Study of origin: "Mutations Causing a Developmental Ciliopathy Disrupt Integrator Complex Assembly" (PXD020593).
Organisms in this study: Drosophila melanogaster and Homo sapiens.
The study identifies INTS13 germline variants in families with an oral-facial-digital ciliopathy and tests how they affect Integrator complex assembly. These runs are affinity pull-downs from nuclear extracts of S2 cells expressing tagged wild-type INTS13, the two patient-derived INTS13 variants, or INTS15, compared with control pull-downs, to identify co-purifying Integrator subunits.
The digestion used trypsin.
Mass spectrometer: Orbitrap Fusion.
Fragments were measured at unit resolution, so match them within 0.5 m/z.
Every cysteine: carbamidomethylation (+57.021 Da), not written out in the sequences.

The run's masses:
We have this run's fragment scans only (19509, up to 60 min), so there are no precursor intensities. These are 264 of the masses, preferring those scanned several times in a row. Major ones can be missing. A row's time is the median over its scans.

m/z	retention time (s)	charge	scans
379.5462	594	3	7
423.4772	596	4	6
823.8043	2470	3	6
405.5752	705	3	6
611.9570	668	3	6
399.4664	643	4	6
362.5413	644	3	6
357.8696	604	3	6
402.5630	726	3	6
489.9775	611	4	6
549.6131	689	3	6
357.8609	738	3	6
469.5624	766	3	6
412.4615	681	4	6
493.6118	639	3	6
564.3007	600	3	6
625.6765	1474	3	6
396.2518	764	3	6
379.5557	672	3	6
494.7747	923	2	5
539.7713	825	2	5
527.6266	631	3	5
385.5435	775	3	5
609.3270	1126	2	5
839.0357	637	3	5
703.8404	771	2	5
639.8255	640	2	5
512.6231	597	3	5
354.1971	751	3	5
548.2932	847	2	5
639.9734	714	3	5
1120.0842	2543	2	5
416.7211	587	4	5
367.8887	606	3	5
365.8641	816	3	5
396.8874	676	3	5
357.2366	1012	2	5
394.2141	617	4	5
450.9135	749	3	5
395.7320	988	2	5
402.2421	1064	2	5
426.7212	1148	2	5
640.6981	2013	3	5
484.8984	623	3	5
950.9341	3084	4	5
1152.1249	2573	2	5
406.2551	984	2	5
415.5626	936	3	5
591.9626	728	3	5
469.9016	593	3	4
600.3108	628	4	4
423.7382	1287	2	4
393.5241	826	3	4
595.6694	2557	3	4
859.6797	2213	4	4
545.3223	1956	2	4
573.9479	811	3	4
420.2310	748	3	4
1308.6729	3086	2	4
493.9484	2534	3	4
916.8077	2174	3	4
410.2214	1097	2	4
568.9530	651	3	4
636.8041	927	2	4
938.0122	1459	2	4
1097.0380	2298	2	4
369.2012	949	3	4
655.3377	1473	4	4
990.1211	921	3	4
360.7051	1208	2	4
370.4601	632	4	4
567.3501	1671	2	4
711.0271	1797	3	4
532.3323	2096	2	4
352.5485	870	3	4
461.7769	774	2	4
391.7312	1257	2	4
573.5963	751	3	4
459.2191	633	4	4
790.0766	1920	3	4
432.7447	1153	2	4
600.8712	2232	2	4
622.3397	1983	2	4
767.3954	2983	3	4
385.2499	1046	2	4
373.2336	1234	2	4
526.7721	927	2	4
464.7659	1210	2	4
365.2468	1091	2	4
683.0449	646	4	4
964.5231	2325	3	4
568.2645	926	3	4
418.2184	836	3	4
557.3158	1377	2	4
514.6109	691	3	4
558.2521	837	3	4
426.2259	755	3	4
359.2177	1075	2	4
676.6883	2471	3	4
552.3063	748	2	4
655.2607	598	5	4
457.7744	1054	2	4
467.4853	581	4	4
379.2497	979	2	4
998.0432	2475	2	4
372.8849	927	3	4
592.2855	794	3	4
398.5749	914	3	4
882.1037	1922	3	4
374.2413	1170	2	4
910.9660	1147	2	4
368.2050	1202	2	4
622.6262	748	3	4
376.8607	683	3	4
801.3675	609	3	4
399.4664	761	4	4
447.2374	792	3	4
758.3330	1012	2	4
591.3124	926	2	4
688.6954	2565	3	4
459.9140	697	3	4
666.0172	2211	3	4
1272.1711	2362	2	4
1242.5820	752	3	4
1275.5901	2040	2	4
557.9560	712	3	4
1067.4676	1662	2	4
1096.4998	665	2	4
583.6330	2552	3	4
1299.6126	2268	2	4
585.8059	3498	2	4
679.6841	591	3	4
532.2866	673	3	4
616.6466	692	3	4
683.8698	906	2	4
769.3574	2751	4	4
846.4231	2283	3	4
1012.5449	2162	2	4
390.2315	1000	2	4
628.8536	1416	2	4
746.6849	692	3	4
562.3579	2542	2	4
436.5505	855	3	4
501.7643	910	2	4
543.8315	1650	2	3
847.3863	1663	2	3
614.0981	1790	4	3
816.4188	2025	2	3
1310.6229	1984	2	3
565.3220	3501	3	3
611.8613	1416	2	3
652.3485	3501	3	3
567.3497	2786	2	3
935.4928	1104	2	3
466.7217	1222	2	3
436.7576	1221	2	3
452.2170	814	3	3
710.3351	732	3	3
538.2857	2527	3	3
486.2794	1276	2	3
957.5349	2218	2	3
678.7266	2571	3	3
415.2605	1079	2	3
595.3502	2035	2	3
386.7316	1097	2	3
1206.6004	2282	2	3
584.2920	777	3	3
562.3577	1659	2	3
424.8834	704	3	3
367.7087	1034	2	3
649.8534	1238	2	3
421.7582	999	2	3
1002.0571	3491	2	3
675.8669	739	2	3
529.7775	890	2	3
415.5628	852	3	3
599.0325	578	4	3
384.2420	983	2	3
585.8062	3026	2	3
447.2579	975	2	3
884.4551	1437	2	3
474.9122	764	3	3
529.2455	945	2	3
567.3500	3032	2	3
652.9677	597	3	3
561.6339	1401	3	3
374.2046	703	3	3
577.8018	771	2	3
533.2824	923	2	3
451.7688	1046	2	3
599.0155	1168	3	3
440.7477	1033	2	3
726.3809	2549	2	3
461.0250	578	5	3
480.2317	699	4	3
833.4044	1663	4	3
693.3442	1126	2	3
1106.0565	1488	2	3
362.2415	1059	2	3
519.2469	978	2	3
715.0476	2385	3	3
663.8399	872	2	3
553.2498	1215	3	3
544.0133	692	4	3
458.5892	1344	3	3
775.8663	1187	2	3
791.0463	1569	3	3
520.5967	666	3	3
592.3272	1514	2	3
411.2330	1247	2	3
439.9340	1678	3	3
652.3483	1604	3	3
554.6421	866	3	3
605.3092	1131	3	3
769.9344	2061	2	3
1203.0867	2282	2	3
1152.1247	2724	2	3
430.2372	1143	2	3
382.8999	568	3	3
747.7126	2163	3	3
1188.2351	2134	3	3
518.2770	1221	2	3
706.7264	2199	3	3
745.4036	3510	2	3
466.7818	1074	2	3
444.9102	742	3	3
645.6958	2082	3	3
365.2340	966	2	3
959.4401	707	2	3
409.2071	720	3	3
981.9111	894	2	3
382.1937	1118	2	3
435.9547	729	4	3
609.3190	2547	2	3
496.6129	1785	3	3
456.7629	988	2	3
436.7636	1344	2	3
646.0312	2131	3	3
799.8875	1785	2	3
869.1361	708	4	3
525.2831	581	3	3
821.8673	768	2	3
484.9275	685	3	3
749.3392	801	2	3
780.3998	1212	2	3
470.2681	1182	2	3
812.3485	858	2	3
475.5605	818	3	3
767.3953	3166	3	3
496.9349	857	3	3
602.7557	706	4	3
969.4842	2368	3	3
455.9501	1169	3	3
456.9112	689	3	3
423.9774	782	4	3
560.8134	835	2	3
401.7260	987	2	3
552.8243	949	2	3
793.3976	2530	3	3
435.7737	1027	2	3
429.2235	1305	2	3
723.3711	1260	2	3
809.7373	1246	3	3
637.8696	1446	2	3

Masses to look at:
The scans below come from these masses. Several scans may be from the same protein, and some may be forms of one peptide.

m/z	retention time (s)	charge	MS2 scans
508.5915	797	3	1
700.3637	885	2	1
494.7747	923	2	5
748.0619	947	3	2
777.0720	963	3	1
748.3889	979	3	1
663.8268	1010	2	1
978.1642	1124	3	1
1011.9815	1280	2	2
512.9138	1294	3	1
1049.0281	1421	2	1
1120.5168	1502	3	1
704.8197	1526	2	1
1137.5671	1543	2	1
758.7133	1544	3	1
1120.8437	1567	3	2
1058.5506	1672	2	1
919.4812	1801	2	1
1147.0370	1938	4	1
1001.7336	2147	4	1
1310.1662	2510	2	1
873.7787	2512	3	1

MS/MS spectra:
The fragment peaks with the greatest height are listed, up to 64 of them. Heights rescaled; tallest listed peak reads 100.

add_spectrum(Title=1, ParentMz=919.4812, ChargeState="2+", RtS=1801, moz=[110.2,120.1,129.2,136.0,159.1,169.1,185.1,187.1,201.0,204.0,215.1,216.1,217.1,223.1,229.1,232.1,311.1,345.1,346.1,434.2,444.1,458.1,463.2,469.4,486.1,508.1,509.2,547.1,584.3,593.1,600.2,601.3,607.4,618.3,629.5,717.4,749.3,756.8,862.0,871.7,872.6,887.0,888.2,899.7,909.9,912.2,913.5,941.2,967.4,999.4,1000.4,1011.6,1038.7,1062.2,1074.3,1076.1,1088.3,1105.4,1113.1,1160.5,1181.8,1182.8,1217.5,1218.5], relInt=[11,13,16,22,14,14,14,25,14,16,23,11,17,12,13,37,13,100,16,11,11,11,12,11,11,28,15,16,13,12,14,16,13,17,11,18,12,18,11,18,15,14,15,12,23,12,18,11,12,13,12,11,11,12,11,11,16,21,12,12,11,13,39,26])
Putative peptide: CAIYIGCSPVVAISSLK
Estimated probability: 99%
Next best: -
Source protein: Protein hu-li tai shao (hts, Q02645, Drosophila melanogaster)
Peaks accounted for:
immonium Y 136.0
a2 204.0
b2 232.1
b3 345.1
y4 434.2
b4 508.1
y5 547.1
y6-NH3 601.3
y6 618.3
y7 717.4
y9 913.5
y11 1160.5
y12 1217.5
y12 iso1 1218.5

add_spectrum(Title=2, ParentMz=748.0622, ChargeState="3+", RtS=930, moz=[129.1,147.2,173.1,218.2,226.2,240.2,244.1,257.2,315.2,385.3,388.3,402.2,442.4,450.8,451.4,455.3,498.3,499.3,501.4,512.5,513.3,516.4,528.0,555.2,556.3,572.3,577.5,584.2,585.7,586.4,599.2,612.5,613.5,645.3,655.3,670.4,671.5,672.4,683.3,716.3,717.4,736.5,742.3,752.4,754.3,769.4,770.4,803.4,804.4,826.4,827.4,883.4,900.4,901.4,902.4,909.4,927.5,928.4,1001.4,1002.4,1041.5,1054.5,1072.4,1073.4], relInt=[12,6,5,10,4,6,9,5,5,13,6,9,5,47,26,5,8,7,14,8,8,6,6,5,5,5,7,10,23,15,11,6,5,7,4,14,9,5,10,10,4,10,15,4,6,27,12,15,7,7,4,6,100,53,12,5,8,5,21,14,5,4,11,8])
Putative peptide: KQQLTAVGTNEATPSAEQAVAK
Estimated probability: 99%
Next best: -
Source protein: Integrator complex subunit 6 (IntS6, Q9W485, Drosophila melanogaster)
Peaks accounted for:
b2++ or y1-H2O 129.1
y1 147.2
y2 218.2
b2 257.2
b3 or b7++ 385.3
y4 388.3
y8++ 402.2
y9++ 450.8
b4 498.3
y10++ 501.4
y5 516.4
b11++ 585.7
b5 599.2
y6 645.3
b6 670.4
y7 716.3
y7 iso1 717.4
parent-H2O+++ 742.3
b7-NH3 752.4
b7 769.4
b7 iso1 770.4
y8 803.4
y8 iso1 804.4
b8 826.4
b8 iso1 827.4
y9-NH3 883.4
y9 900.4
y9 iso1 901.4
b9-H2O 909.4
b9 927.5
b9 iso1 928.4
y10 1001.4
y10 iso1 1002.4
b10 1041.5
y11-H2O 1054.5
y11 1072.4
y11 iso1 1073.4

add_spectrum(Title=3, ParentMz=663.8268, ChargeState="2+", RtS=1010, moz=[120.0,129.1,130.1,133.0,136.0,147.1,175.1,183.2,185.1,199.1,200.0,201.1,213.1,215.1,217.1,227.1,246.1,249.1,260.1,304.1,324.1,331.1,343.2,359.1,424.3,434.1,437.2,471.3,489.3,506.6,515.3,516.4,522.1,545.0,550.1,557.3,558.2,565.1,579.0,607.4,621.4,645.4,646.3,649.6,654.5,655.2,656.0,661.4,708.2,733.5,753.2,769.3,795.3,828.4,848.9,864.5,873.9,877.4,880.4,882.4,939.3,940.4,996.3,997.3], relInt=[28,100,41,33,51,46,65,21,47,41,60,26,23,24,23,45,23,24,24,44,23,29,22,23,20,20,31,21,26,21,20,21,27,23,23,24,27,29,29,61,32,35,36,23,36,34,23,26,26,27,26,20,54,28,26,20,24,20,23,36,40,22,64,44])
Putative peptide: LGCGGSSSVYLAR
Estimated probability: 99%
Next best: -
Source protein: Altered disjunction (ald, B6UW20, Drosophila melanogaster)
Peaks accounted for:
immonium Y 136.0
y1 175.1
y2 246.1
b3 331.1
y3 359.1
y4 522.1
y11++ 579.0
y12++ 607.4
y5 621.4
parent-H2O++ 654.5
y6 708.2
y7 795.3
y8 882.4
y9 939.3
y9 iso1 940.4
y10 996.3
y10 iso1 997.3

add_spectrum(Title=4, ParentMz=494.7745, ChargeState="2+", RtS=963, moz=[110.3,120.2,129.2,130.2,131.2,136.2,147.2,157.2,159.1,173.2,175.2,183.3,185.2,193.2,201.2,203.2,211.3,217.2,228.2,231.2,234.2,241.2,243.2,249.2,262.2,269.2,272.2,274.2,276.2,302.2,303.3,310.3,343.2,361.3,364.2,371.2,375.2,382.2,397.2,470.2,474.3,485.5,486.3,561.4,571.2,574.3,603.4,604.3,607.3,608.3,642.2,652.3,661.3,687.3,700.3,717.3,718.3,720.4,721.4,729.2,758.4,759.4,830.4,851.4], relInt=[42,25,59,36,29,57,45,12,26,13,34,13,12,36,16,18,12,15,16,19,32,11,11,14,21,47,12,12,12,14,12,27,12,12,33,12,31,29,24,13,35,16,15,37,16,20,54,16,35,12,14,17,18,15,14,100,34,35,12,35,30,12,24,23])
Putative peptide: SAINEVVTR
Estimated probability: 90%
Next best: EAAAAAAKASK (5%)
Another sequence also explains some of the peaks.
Source protein: Large ribosomal subunit protein eL31 (RpL31, Q9V597, Drosophila melanogaster)
Fragments explained for the leading candidate:
y1-H2O 157.2
b2 159.1
y1 175.2
b3 272.2
y2 276.2
y5++ 302.2
y3 375.2
y4 474.3
y5 603.4
y5 iso1 604.3
y6 717.3
y6 iso1 718.3
y7 830.4

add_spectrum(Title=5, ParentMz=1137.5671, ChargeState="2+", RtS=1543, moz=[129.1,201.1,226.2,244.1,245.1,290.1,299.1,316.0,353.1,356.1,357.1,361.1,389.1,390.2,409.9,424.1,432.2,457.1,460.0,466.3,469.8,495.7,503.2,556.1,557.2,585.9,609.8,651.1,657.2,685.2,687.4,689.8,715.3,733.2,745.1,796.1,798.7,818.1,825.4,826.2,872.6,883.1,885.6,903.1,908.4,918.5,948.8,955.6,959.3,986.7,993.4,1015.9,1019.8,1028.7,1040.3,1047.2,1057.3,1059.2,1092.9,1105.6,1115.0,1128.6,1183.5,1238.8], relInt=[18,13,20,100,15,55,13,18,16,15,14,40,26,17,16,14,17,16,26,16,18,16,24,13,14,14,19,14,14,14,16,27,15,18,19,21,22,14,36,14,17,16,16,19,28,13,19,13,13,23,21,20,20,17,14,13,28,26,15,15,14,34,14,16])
Putative peptide: FAAVAAAEDGAATAEKDAAEAVPK
Estimated probability: 99%
Next best: -
Source protein: Protein hu-li tai shao (hts, Q02645, Drosophila melanogaster)
Peaks accounted for:
y1-H2O 129.1
b2-H2O 201.1
y2 244.1
b3 290.1
a4 361.1
b4 389.1
a5 432.2
b5 460.0
a6 503.2
y7 685.2
y18++ 872.6
y22++ 1028.7
y10 1057.3

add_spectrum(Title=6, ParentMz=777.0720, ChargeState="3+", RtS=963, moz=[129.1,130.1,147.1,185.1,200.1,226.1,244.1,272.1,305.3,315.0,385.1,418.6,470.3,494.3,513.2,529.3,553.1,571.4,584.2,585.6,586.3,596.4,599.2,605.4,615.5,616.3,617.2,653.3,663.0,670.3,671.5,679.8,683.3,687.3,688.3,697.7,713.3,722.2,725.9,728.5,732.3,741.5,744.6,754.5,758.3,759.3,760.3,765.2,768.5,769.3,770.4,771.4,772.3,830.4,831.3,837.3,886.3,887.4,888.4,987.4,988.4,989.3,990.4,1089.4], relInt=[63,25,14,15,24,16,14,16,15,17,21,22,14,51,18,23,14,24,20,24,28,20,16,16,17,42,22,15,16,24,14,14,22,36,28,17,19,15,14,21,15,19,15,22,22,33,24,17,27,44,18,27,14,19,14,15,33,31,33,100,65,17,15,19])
Relative to scan 2, this peptide measures about 87.03 Da heavier. The peaks in common include scan 2's b5, b6, b7 and b11++. Shifted by that mass, divided by the ion's charge: scan 2's y2 to 305.3 (y3 here), y6 to 732.3 (y7 here), y9 to 987.4 (y10 here), y9++ to 494.3 (y10++ here).
Putative peptide: KQQLTAVGTNEATPSAEQAVAKS
Estimated probability: 90%
Next best: -
Source protein: Integrator complex subunit 6 (IntS6, Q9W485, Drosophila melanogaster)
Peaks accounted for:
b2++ 129.1
y3 305.3
b3 385.1
y10++ 494.3
b11++ 585.6
b5 599.2
b6-NH3 653.3
b6 670.3
y7 732.3
b7 769.3
b7 iso1 770.4
y17++ 830.4
y10 987.4
y10 iso1 988.4

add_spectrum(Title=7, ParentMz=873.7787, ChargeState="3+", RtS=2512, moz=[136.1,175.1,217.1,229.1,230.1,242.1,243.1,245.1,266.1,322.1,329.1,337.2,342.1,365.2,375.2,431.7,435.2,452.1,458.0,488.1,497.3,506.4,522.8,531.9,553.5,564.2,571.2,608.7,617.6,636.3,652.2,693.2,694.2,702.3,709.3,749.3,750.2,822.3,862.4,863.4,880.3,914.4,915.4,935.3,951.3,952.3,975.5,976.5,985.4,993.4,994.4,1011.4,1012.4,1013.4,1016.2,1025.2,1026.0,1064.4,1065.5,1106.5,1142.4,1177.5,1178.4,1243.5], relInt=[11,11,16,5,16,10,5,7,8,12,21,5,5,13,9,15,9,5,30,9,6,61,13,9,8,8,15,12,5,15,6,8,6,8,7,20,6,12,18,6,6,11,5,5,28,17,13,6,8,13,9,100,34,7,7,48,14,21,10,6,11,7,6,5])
Putative peptide: NDVELPPAVSSLGYLLEEEELFR
Estimated probability: 99%
Next best: -
Source protein: Protein hu-li tai shao (hts, Q02645, Drosophila melanogaster)
Peaks accounted for:
immonium Y 136.1
y1 175.1
b2 230.1
y2 322.1
b3 329.1
y3 435.2
b4 458.0
y4 564.2
b5 571.2
y5 693.2
y6 822.3
b9 935.3
y7 951.3
y7 iso1 952.3
y18++ 1025.2
y8 1064.4
y8 iso1 1065.5
y9 1177.5
y9 iso1 1178.4

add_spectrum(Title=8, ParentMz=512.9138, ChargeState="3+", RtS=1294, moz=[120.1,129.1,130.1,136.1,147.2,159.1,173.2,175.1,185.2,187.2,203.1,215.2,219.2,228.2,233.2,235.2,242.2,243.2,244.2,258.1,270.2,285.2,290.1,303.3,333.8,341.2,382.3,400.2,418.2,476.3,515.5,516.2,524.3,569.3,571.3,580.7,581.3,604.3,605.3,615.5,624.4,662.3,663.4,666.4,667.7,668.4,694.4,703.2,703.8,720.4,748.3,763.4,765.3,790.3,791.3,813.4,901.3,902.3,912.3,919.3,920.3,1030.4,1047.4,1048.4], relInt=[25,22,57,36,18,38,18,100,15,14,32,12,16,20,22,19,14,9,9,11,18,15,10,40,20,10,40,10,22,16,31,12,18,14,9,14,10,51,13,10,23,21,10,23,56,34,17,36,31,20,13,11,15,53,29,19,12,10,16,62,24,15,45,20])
Putative peptide: MASSIQEWWDRK
Estimated probability: 99%
Next best: -
Source protein: Integrator complex subunit 6 (IntS6, Q9W485, Drosophila melanogaster)
Peaks accounted for:
y1-H2O 129.1
y1 147.2
immonium W 159.1
a2 175.1
b2 203.1
y2-H2O 285.2
b3 290.1
y2 303.3
y3-H2O 400.2
y3 418.2
y7++ 524.3
y8++ 580.7
y4 604.3
y4 iso1 605.3
y9++ 624.4
y10++ 667.7
y11++ 703.2
y5 790.3
y5 iso1 791.3
y6 919.3
y6 iso1 920.3
y7 1047.4
y7 iso1 1048.4

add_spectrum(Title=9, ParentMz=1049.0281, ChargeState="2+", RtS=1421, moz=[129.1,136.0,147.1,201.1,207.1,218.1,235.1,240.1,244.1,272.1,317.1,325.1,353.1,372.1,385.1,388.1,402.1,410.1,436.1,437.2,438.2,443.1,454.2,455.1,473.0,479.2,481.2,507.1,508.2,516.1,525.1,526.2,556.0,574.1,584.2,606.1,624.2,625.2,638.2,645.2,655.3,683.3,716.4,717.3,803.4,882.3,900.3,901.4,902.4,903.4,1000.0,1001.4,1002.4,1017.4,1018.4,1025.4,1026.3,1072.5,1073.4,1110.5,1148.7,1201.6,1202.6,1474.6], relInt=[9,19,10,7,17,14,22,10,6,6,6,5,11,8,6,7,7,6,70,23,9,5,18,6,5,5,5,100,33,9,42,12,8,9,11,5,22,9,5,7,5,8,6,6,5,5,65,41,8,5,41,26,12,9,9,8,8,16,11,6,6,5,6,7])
Against scan 2, this peptide measures about 145.12 Da lighter. Recurring here: scan 2's y4, y5, y6, y7, y8, y9, y10 and y11. Moved by the same mass: scan 2's b4 to 353.1 (b3 here), b5 to 454.2 (b4 here), b6 to 525.1 (b5 here), b7 to 624.2 (b6 here).
Putative peptide: [-17.0265]-QQLTAVGTNEATPSAEQAVAK
Estimated probability: 99%
Next best: -
Source protein: Integrator complex subunit 6 (IntS6, Q9W485, Drosophila melanogaster)
Peaks accounted for:
y1-H2O 129.1
y1 147.1
y2-NH3 201.1
y2 218.1
b2 240.1
y3 317.1
a3 325.1
b3 353.1
y4 388.1
b4-H2O 436.1
b4 454.2
b4 iso1 455.1
b5-H2O 507.1
b5-H2O iso1 508.2
y5 516.1
b5 525.1
b5 iso1 526.2
b6 624.2
b6 iso1 625.2
y6 645.2
y7 716.4
y8 803.4
y9 900.3
y9 iso1 901.4
y10 1001.4
y10 iso1 1002.4
b10 1025.4
y11 1072.5
y11 iso1 1073.4
y12 1201.6

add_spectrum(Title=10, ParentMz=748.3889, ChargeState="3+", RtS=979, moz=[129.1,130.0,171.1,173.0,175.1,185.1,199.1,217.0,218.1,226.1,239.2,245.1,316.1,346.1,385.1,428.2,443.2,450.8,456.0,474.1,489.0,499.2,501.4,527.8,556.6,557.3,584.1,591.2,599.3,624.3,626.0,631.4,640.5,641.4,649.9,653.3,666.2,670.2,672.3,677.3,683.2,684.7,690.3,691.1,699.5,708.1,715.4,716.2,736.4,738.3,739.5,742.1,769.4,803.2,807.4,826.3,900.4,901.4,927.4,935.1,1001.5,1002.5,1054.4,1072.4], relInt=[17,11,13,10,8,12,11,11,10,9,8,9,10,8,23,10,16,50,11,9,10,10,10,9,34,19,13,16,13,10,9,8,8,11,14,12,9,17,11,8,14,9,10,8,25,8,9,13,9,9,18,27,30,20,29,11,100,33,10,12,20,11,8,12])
Against scan 2, this peptide measures about 0.98 Da heavier. Shared peaks include scan 2's b8, b9, y7, y8, y9, y9++, y10 and y11.
Putative peptide: KQQLTAVGTN[+0.9840]EATPSAEQAVAK
Estimated probability: 95%
Next best: -
Source protein: Integrator complex subunit 6 (IntS6, Q9W485, Drosophila melanogaster)
Peaks accounted for:
b2++ 129.1
b3 385.1
y9++ 450.8
y5-NH3 499.2
b5 599.3
b6-NH3 653.3
b6 670.2
b13++ 672.3
y7 716.2
b7 769.4
y8 803.2
b8 826.3
y9 900.4
y9 iso1 901.4
b9 927.4
y10 1001.5
y10 iso1 1002.5
y11 1072.4

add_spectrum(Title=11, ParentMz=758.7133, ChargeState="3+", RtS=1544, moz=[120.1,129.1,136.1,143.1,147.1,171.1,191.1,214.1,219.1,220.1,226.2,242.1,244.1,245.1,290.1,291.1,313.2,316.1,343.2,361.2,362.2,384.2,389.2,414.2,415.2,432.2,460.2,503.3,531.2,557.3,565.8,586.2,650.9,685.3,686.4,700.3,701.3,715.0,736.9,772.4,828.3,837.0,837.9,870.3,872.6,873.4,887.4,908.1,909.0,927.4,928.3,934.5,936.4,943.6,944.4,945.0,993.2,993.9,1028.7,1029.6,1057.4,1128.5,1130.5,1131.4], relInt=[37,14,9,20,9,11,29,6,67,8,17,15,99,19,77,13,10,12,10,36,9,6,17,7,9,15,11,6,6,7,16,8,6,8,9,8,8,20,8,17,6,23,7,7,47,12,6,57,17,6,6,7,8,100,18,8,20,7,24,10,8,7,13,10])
Same neutral mass as scan 5, at another charge and at about the same time. Recurring here: that scan's b3, b4, b5, y2, y7, y10, y18++ and y22++.
Putative peptide: FAAVAAAEDGAATAEKDAAEAVPK
Estimated probability: 99%
Next best: -
Source protein: Protein hu-li tai shao (hts, Q02645, Drosophila melanogaster)
Peaks accounted for:
immonium F 120.1
y1-H2O 129.1
y1 147.1
a2 191.1
b2 219.1
y2-H2O 226.2
y2 244.1
b3 290.1
y3 343.2
b4 389.2
y4 414.2
a5 432.2
b5 460.2
a6 503.3
b6 531.2
y13++ 650.9
y7 685.3
y14++ or y22+++ 686.4
y15++ 715.0
y16++ 772.4
y17++ 837.0
y18++ 872.6
y19++ 908.1
y9 928.3
y20-H2O++ 934.5
y20++ 943.6
y21++ 993.2
y22++ 1028.7
y10 1057.4

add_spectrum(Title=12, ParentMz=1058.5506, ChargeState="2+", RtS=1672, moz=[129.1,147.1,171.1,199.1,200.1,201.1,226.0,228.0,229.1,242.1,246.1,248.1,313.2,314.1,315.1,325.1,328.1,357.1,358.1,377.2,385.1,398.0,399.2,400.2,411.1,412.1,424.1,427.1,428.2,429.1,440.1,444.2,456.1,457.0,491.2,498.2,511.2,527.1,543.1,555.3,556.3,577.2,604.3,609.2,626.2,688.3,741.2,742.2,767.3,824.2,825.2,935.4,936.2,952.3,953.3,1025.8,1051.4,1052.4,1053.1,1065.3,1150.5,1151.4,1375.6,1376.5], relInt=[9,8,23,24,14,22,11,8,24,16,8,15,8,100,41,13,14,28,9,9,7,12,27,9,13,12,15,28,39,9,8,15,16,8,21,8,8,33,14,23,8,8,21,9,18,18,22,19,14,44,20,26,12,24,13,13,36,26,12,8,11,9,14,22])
Putative peptide: VVDLQADPQVVQGYLNETK
Estimated probability: 99%
Next best: -
Source protein: Altered disjunction (ald, B6UW20, Drosophila melanogaster)
Peaks accounted for:
y1 147.1
a2 171.1
b2 199.1
y2 248.1
b3 314.1
y3 377.2
a4 399.2
b4 427.1
y4 491.2
a5 527.1
b5 555.3
b5 iso1 556.3
y5 604.3
b6-NH3 609.2
b6 626.2
y12++ 688.3
b7 741.2
y6 767.3
y7 824.2
y7 iso1 825.2
y8-NH3 935.4
y8-NH3 iso1 936.2
y8 952.3
y8 iso1 953.3
y9 1051.4
y9 iso1 1052.4
b10 1065.3
y10 1150.5
y10 iso1 1151.4
y12 1375.6

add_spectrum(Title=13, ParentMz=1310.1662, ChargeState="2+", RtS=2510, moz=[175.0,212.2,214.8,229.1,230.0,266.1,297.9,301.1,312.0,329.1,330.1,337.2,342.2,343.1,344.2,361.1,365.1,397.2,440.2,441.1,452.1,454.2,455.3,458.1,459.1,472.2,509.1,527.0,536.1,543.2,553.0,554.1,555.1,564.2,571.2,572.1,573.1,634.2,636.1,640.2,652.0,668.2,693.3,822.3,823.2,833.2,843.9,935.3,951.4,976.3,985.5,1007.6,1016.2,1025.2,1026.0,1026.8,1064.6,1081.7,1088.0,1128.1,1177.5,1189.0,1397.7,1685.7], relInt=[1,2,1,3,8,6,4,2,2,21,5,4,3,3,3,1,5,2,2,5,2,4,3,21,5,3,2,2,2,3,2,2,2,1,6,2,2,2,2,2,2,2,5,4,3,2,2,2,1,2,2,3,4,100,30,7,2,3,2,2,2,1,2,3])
The same neutral mass as scan 7, in a different charge state and at about the same time. Recurring here: scan 7's b4, b5, y1, y4, y5, y6, y7 and y18++.
Putative peptide: NDVELPPAVSSLGYLLEEEELFR
Estimated probability: 99%
Next best: -
Source protein: Protein hu-li tai shao (hts, Q02645, Drosophila melanogaster)
Peaks accounted for:
y1 175.0
b2 230.0
a3 301.1
b3-NH3 312.0
b3 329.1
b4-NH3 441.1
b4 458.1
b4 iso1 459.1
a5 543.2
y4 564.2
b5 571.2
b5 iso1 572.1
b6 668.2
y5 693.3
y6 822.3
y7 951.4
y18++ 1025.2
y19++ 1081.7

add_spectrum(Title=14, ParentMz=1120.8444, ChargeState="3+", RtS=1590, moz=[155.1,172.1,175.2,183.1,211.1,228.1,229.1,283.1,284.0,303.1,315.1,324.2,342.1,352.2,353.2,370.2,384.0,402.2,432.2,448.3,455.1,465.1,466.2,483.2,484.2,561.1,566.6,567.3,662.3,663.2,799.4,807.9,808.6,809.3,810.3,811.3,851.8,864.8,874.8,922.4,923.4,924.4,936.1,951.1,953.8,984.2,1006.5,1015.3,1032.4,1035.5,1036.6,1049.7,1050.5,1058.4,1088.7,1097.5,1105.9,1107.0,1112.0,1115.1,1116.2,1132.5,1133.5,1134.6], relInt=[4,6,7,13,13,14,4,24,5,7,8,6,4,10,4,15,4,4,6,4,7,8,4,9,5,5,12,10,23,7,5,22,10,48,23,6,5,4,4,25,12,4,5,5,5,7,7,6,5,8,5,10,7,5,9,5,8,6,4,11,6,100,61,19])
Putative peptide: INSSCGSSPTHNN[+0.9840]GGMGSPGQSLPLIFTEEQR
Estimated probability: 75%
Next best: INSSCGSSPTHN[+0.9840]NGGMGSPGQSLPLIFTEEQR (15%)
These differ only in where the modification sits.
Source protein: Integrator complex subunit 6 (IntS6, Q9W485, Drosophila melanogaster)
Fragments explained for the leading candidate:
y1 175.2
b2-NH3 211.1
b2 228.1
y2 303.1
b3 315.1
b4-H2O 384.0
b4 402.2
y3 432.2
y9++ 567.3
y5 662.3
y5 iso1 663.2
y14++ 807.9
y6 809.3
y6 iso1 810.3
y7 922.4
y7 iso1 923.4
y8 1035.5
y8 iso1 1036.6
b22-H2O++ or b22-NH3++ 1049.7
b22++ 1058.4
b23-H2O++ 1105.9
y9 1132.5
y9 iso1 1133.5

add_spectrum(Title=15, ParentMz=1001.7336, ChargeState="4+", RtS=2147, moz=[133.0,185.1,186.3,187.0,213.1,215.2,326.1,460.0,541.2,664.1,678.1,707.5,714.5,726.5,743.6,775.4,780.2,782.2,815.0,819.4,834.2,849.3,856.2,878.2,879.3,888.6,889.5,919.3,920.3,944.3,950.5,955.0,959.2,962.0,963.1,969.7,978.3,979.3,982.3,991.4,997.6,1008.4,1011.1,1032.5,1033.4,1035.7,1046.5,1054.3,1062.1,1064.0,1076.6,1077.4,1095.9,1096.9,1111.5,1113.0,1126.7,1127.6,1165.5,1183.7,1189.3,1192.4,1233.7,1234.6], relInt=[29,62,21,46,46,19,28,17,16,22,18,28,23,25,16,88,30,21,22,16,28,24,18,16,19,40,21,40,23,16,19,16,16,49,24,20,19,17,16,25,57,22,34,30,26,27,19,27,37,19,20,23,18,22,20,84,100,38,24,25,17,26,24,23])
Putative peptide: VILLTNHGALCCGETIEEAFFAACHIVQACETQLK
Estimated probability: 99%
Next best: -
Source protein: Protein hu-li tai shao (hts, Q02645, Drosophila melanogaster)
Peaks accounted for:
a2 185.1
b2 213.1
b3 326.1
y14++ 815.0
y7 849.3
y15++ 888.6
b9 919.3
b9 iso1 920.3
y16++ 962.0
b10 1032.5
y18++ 1062.1
y9 1076.6
y19++ 1126.7
y31+++ or y10 1189.3
y21++ 1233.7

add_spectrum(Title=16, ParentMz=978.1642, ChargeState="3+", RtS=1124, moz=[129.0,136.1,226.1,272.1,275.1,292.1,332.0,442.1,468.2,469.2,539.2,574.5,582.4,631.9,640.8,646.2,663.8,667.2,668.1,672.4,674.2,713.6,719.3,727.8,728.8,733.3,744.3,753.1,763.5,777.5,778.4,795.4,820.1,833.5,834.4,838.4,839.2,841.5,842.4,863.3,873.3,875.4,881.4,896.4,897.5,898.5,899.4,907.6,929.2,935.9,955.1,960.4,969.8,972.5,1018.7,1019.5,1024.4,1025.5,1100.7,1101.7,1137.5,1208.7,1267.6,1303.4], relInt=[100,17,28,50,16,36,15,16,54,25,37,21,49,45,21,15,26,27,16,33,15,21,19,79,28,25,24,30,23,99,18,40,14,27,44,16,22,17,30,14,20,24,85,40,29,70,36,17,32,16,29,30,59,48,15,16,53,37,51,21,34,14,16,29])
Putative peptide: KYPQSEPETEHQVIEIQTQQAPVPR
Estimated probability: 99%
Next best: -
Source protein: Protein hu-li tai shao (hts, Q02645, Drosophila melanogaster)
Peaks accounted for:
immonium Y 136.1
y2 272.1
b2-NH3 275.1
b2 292.1
y4 468.2
y5 539.2
b11++ 663.8
y6 667.2
b18+++ 713.6
b12++ 727.8
b6 733.3
b13++ 777.5
y7 795.4
b14++ 834.4
y23+++ 881.4
y8 896.4
y8 iso1 897.5
b15++ 898.5
b16++ 955.1
parent-H2O+++ 972.5
y9 1024.4
y9 iso1 1025.5
y19++ 1100.7
y10 1137.5
y21++ 1208.7

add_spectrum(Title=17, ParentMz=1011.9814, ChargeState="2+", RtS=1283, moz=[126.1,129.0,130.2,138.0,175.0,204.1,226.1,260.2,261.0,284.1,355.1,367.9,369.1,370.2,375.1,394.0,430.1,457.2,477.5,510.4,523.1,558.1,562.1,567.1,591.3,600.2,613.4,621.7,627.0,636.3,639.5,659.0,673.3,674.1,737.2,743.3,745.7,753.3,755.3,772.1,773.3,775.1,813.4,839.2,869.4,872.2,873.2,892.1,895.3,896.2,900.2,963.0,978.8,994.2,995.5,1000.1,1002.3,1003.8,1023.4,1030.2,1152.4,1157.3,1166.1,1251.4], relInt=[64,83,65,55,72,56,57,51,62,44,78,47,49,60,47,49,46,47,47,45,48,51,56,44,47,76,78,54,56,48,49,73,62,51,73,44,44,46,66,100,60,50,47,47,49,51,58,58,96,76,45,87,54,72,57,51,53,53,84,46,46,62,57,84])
Putative peptide: VDMQGQIVEQGTTNFGGNK
Estimated probability: 99%
Next best: -
Source protein: Protein hu-li tai shao (hts, Q02645, Drosophila melanogaster)
Peaks accounted for:
y2 261.0
y4 375.1
b6 659.0
y7 737.2
b7 772.1
b7 iso1 773.3
y9 895.3
y10 1023.4
y11 1152.4
y12 1251.4

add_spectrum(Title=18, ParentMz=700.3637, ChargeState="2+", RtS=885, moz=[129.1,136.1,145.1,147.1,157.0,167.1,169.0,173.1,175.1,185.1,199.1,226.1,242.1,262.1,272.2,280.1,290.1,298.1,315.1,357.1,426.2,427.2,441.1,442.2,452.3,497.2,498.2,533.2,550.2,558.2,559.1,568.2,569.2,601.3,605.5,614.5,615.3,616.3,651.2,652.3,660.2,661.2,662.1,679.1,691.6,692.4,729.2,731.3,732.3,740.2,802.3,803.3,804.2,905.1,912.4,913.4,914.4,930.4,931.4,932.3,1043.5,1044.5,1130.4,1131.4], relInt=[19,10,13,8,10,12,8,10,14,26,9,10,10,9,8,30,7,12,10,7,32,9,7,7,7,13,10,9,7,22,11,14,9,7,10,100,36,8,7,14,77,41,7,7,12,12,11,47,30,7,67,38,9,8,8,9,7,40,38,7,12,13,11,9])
Putative peptide: TAPSLQAAPSATER
Estimated probability: 99%
Next best: -
Source protein: Altered disjunction (ald, B6UW20, Drosophila melanogaster)
Peaks accounted for:
a2 145.1
y1-H2O 157.0
b2 173.1
y1 175.1
a3 242.1
b4 357.1
b5-H2O 452.3
y12++ 614.5
b7-H2O 651.2
b7-NH3 652.3
y6 660.2
y6 iso1 661.2
parent-H2O++ 691.6
y7 731.3
b8 740.2
y8 802.3
y8 iso1 803.3
y9-H2O 912.4
y9-NH3 913.4
y9 930.4
y10 1043.5
y11 1130.4
y11 iso1 1131.4

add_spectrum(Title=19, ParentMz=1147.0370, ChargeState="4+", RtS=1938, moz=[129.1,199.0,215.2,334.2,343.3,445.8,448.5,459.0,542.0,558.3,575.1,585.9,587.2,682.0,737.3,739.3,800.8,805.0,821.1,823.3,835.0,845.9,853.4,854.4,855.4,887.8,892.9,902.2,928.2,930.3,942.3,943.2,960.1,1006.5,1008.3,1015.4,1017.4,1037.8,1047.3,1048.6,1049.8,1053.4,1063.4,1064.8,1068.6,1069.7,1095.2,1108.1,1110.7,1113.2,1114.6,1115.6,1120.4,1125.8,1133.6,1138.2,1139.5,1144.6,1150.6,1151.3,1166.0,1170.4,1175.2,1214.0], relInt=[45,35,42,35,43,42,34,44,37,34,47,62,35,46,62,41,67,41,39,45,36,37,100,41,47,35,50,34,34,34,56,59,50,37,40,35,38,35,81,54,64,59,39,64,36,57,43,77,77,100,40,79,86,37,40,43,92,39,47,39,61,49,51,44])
Putative peptide: unknown

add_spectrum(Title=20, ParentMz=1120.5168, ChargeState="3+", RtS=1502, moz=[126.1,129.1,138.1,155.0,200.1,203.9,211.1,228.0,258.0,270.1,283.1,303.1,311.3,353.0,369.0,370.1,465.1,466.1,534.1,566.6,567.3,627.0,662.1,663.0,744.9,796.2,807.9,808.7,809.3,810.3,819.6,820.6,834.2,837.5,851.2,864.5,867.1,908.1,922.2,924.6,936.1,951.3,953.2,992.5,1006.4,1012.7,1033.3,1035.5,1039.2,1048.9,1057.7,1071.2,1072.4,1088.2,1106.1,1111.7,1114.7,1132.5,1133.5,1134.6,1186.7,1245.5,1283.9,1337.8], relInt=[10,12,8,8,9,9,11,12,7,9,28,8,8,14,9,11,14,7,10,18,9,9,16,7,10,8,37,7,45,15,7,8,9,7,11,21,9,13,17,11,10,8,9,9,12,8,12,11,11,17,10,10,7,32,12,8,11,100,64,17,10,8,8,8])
Putative peptide: INSSCGSSPTHNNGGMGSPGQSLPLIFTEEQR
Estimated probability: 90%
Next best: -
Source protein: Integrator complex subunit 6 (IntS6, Q9W485, Drosophila melanogaster)
Peaks accounted for:
b2 228.0
y2 303.1
a5 534.1
y9++ 566.6
y5 662.1
y5 iso1 663.0
y14++ 807.9
y6 809.3
y6 iso1 810.3
y7 or b19++ 922.2
y8 1035.5
b22-H2O++ 1048.9
b22++ 1057.7
y9 1132.5
y9 iso1 1133.5
y10 1245.5
y24++ 1283.9

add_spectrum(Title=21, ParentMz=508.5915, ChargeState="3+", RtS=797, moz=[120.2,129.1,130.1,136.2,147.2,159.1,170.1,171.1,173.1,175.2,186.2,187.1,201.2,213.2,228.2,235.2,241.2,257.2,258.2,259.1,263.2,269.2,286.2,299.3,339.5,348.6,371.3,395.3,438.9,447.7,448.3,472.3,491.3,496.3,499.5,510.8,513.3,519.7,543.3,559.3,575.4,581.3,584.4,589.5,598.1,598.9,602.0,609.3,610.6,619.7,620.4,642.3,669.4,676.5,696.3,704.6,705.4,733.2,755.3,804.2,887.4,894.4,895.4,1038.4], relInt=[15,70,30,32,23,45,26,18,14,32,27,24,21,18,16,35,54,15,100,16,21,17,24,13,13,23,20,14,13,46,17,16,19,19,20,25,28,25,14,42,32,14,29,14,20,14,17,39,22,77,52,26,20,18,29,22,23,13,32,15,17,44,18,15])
Putative peptide: WVAEGSPTHSTPVR
Estimated probability: 99%
Next best: -
Source protein: Protein hu-li tai shao (hts, Q02645, Drosophila melanogaster)
Peaks accounted for:
immonium W 159.1
y1 175.2
y3++ 186.2
a2 258.2
b2 286.2
y3 371.3
y8++ 447.7
y4 472.3
y9++ 491.3
y10++ 519.7
b5 543.3
y5 559.3
y11++ 584.4
y12++ 619.7
y13++ 669.4
y6 696.3
y8 894.4
y8 iso1 895.4
y10 1038.4

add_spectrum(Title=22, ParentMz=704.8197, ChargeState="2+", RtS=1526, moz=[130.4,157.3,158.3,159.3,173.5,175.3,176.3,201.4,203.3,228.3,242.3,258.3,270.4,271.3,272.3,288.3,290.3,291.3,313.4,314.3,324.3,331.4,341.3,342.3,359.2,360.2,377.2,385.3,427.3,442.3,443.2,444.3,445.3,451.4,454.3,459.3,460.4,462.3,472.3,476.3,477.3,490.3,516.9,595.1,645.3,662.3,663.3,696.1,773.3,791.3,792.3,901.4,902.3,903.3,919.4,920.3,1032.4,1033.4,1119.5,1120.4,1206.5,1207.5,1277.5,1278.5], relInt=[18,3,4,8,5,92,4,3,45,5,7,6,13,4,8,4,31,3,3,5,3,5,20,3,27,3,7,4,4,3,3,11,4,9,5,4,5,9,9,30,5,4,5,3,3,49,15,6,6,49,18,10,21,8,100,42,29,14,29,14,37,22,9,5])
Compared with scan 8, this peptide measures about 128.09 Da lighter. The peaks in common include that scan's b2. Moved by the same mass: scan 8's y2 to 175.3 (y1 here), y4 to 476.3 (y3 here), y5 to 662.3 (y4 here), y6 to 791.3 (y5 here), y7 to 919.4 (y6 here).
Putative peptide: MASSIQEWWDR
Estimated probability: 99%
Next best: -
Source protein: Integrator complex subunit 6 (IntS6, Q9W485, Drosophila melanogaster)
Peaks accounted for:
y1 175.3
b2 203.3
b3-H2O or y2-H2O 272.3
y2 or b3 290.3
b4-H2O 359.2
b4-H2O iso1 360.2
b4 377.2
y6-H2O++ 451.4
y3-NH3 459.3
y6++ 460.4
a5 462.3
b5-H2O 472.3
y3 476.3
y3 iso1 477.3
b5 490.3
y7++ 516.9
y4-NH3 645.3
y4 662.3
y4 iso1 663.3
y5-H2O 773.3
y5 791.3
y5 iso1 792.3
y6-H2O 901.4
y6-NH3 902.3
y6-NH3 iso1 903.3
y6 919.4
y6 iso1 920.3
y7 1032.4
y7 iso1 1033.4
y8 or b9 1119.5
y9 1206.5
y9 iso1 1207.5
y10 1277.5
y10 iso1 1278.5

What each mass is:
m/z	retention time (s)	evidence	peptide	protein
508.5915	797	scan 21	WVAEGSPTHSTPVR	hts
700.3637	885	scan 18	TAPSLQAAPSATER	ald
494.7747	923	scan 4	SAINEVVTR	RpL31
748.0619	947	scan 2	KQQLTAVGTNEATPSAEQAVAK	IntS6
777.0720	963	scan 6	KQQLTAVGTNEATPSAEQAVAKS	IntS6
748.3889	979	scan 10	KQQLTAVGTN[+0.9840]EATPSAEQAVAK	IntS6
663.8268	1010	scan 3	LGCGGSSSVYLAR	ald
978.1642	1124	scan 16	KYPQSEPETEHQVIEIQTQQAPVPR	hts
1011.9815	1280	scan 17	VDMQGQIVEQGTTNFGGNK	hts
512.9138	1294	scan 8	MASSIQEWWDRK	IntS6
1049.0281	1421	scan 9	[-17.0265]-QQLTAVGTNEATPSAEQAVAK	IntS6
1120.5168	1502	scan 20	INSSCGSSPTHNNGGMGSPGQSLPLIFTEEQR	IntS6
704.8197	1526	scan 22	MASSIQEWWDR	IntS6
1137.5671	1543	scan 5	FAAVAAAEDGAATAEKDAAEAVPK	hts
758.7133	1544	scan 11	FAAVAAAEDGAATAEKDAAEAVPK	hts
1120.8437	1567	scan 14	INSSCGSSPTHNN[+0.9840]GGMGSPGQSLPLIFTEEQR (site uncertain)	IntS6
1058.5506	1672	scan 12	VVDLQADPQVVQGYLNETK	ald
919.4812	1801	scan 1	CAIYIGCSPVVAISSLK	hts
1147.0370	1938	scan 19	unassigned	-
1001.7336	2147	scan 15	VILLTNHGALCCGETIEEAFFAACHIVQACETQLK	hts
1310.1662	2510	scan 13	NDVELPPAVSSLGYLLEEEELFR	hts
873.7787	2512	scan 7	NDVELPPAVSSLGYLLEEEELFR	hts

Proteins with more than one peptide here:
- Scans 1, 5, 7, 11, 13, 15, 16, 17 and 21: 7 peptides of Protein hu-li tai shao (hts, Q02645, Drosophila melanogaster). These scans cover residues 174-192, 210-226, 269-303, 338-361, 407-429, 473-486 and 626-650 of its 1156 residues.
- Scans 2, 6, 8, 9, 10, 14, 20 and 22: 6 peptides of Integrator complex subunit 6 (IntS6, Q9W485, Drosophila melanogaster). These scans cover residues 1159-1190 and 1251-1284 of its 1284 residues.
- Scans 3, 12 and 18: 3 peptides of Altered disjunction (ald, B6UW20, Drosophila melanogaster). These scans cover residues 63-76, 242-254 and 266-284 of its 300 residues.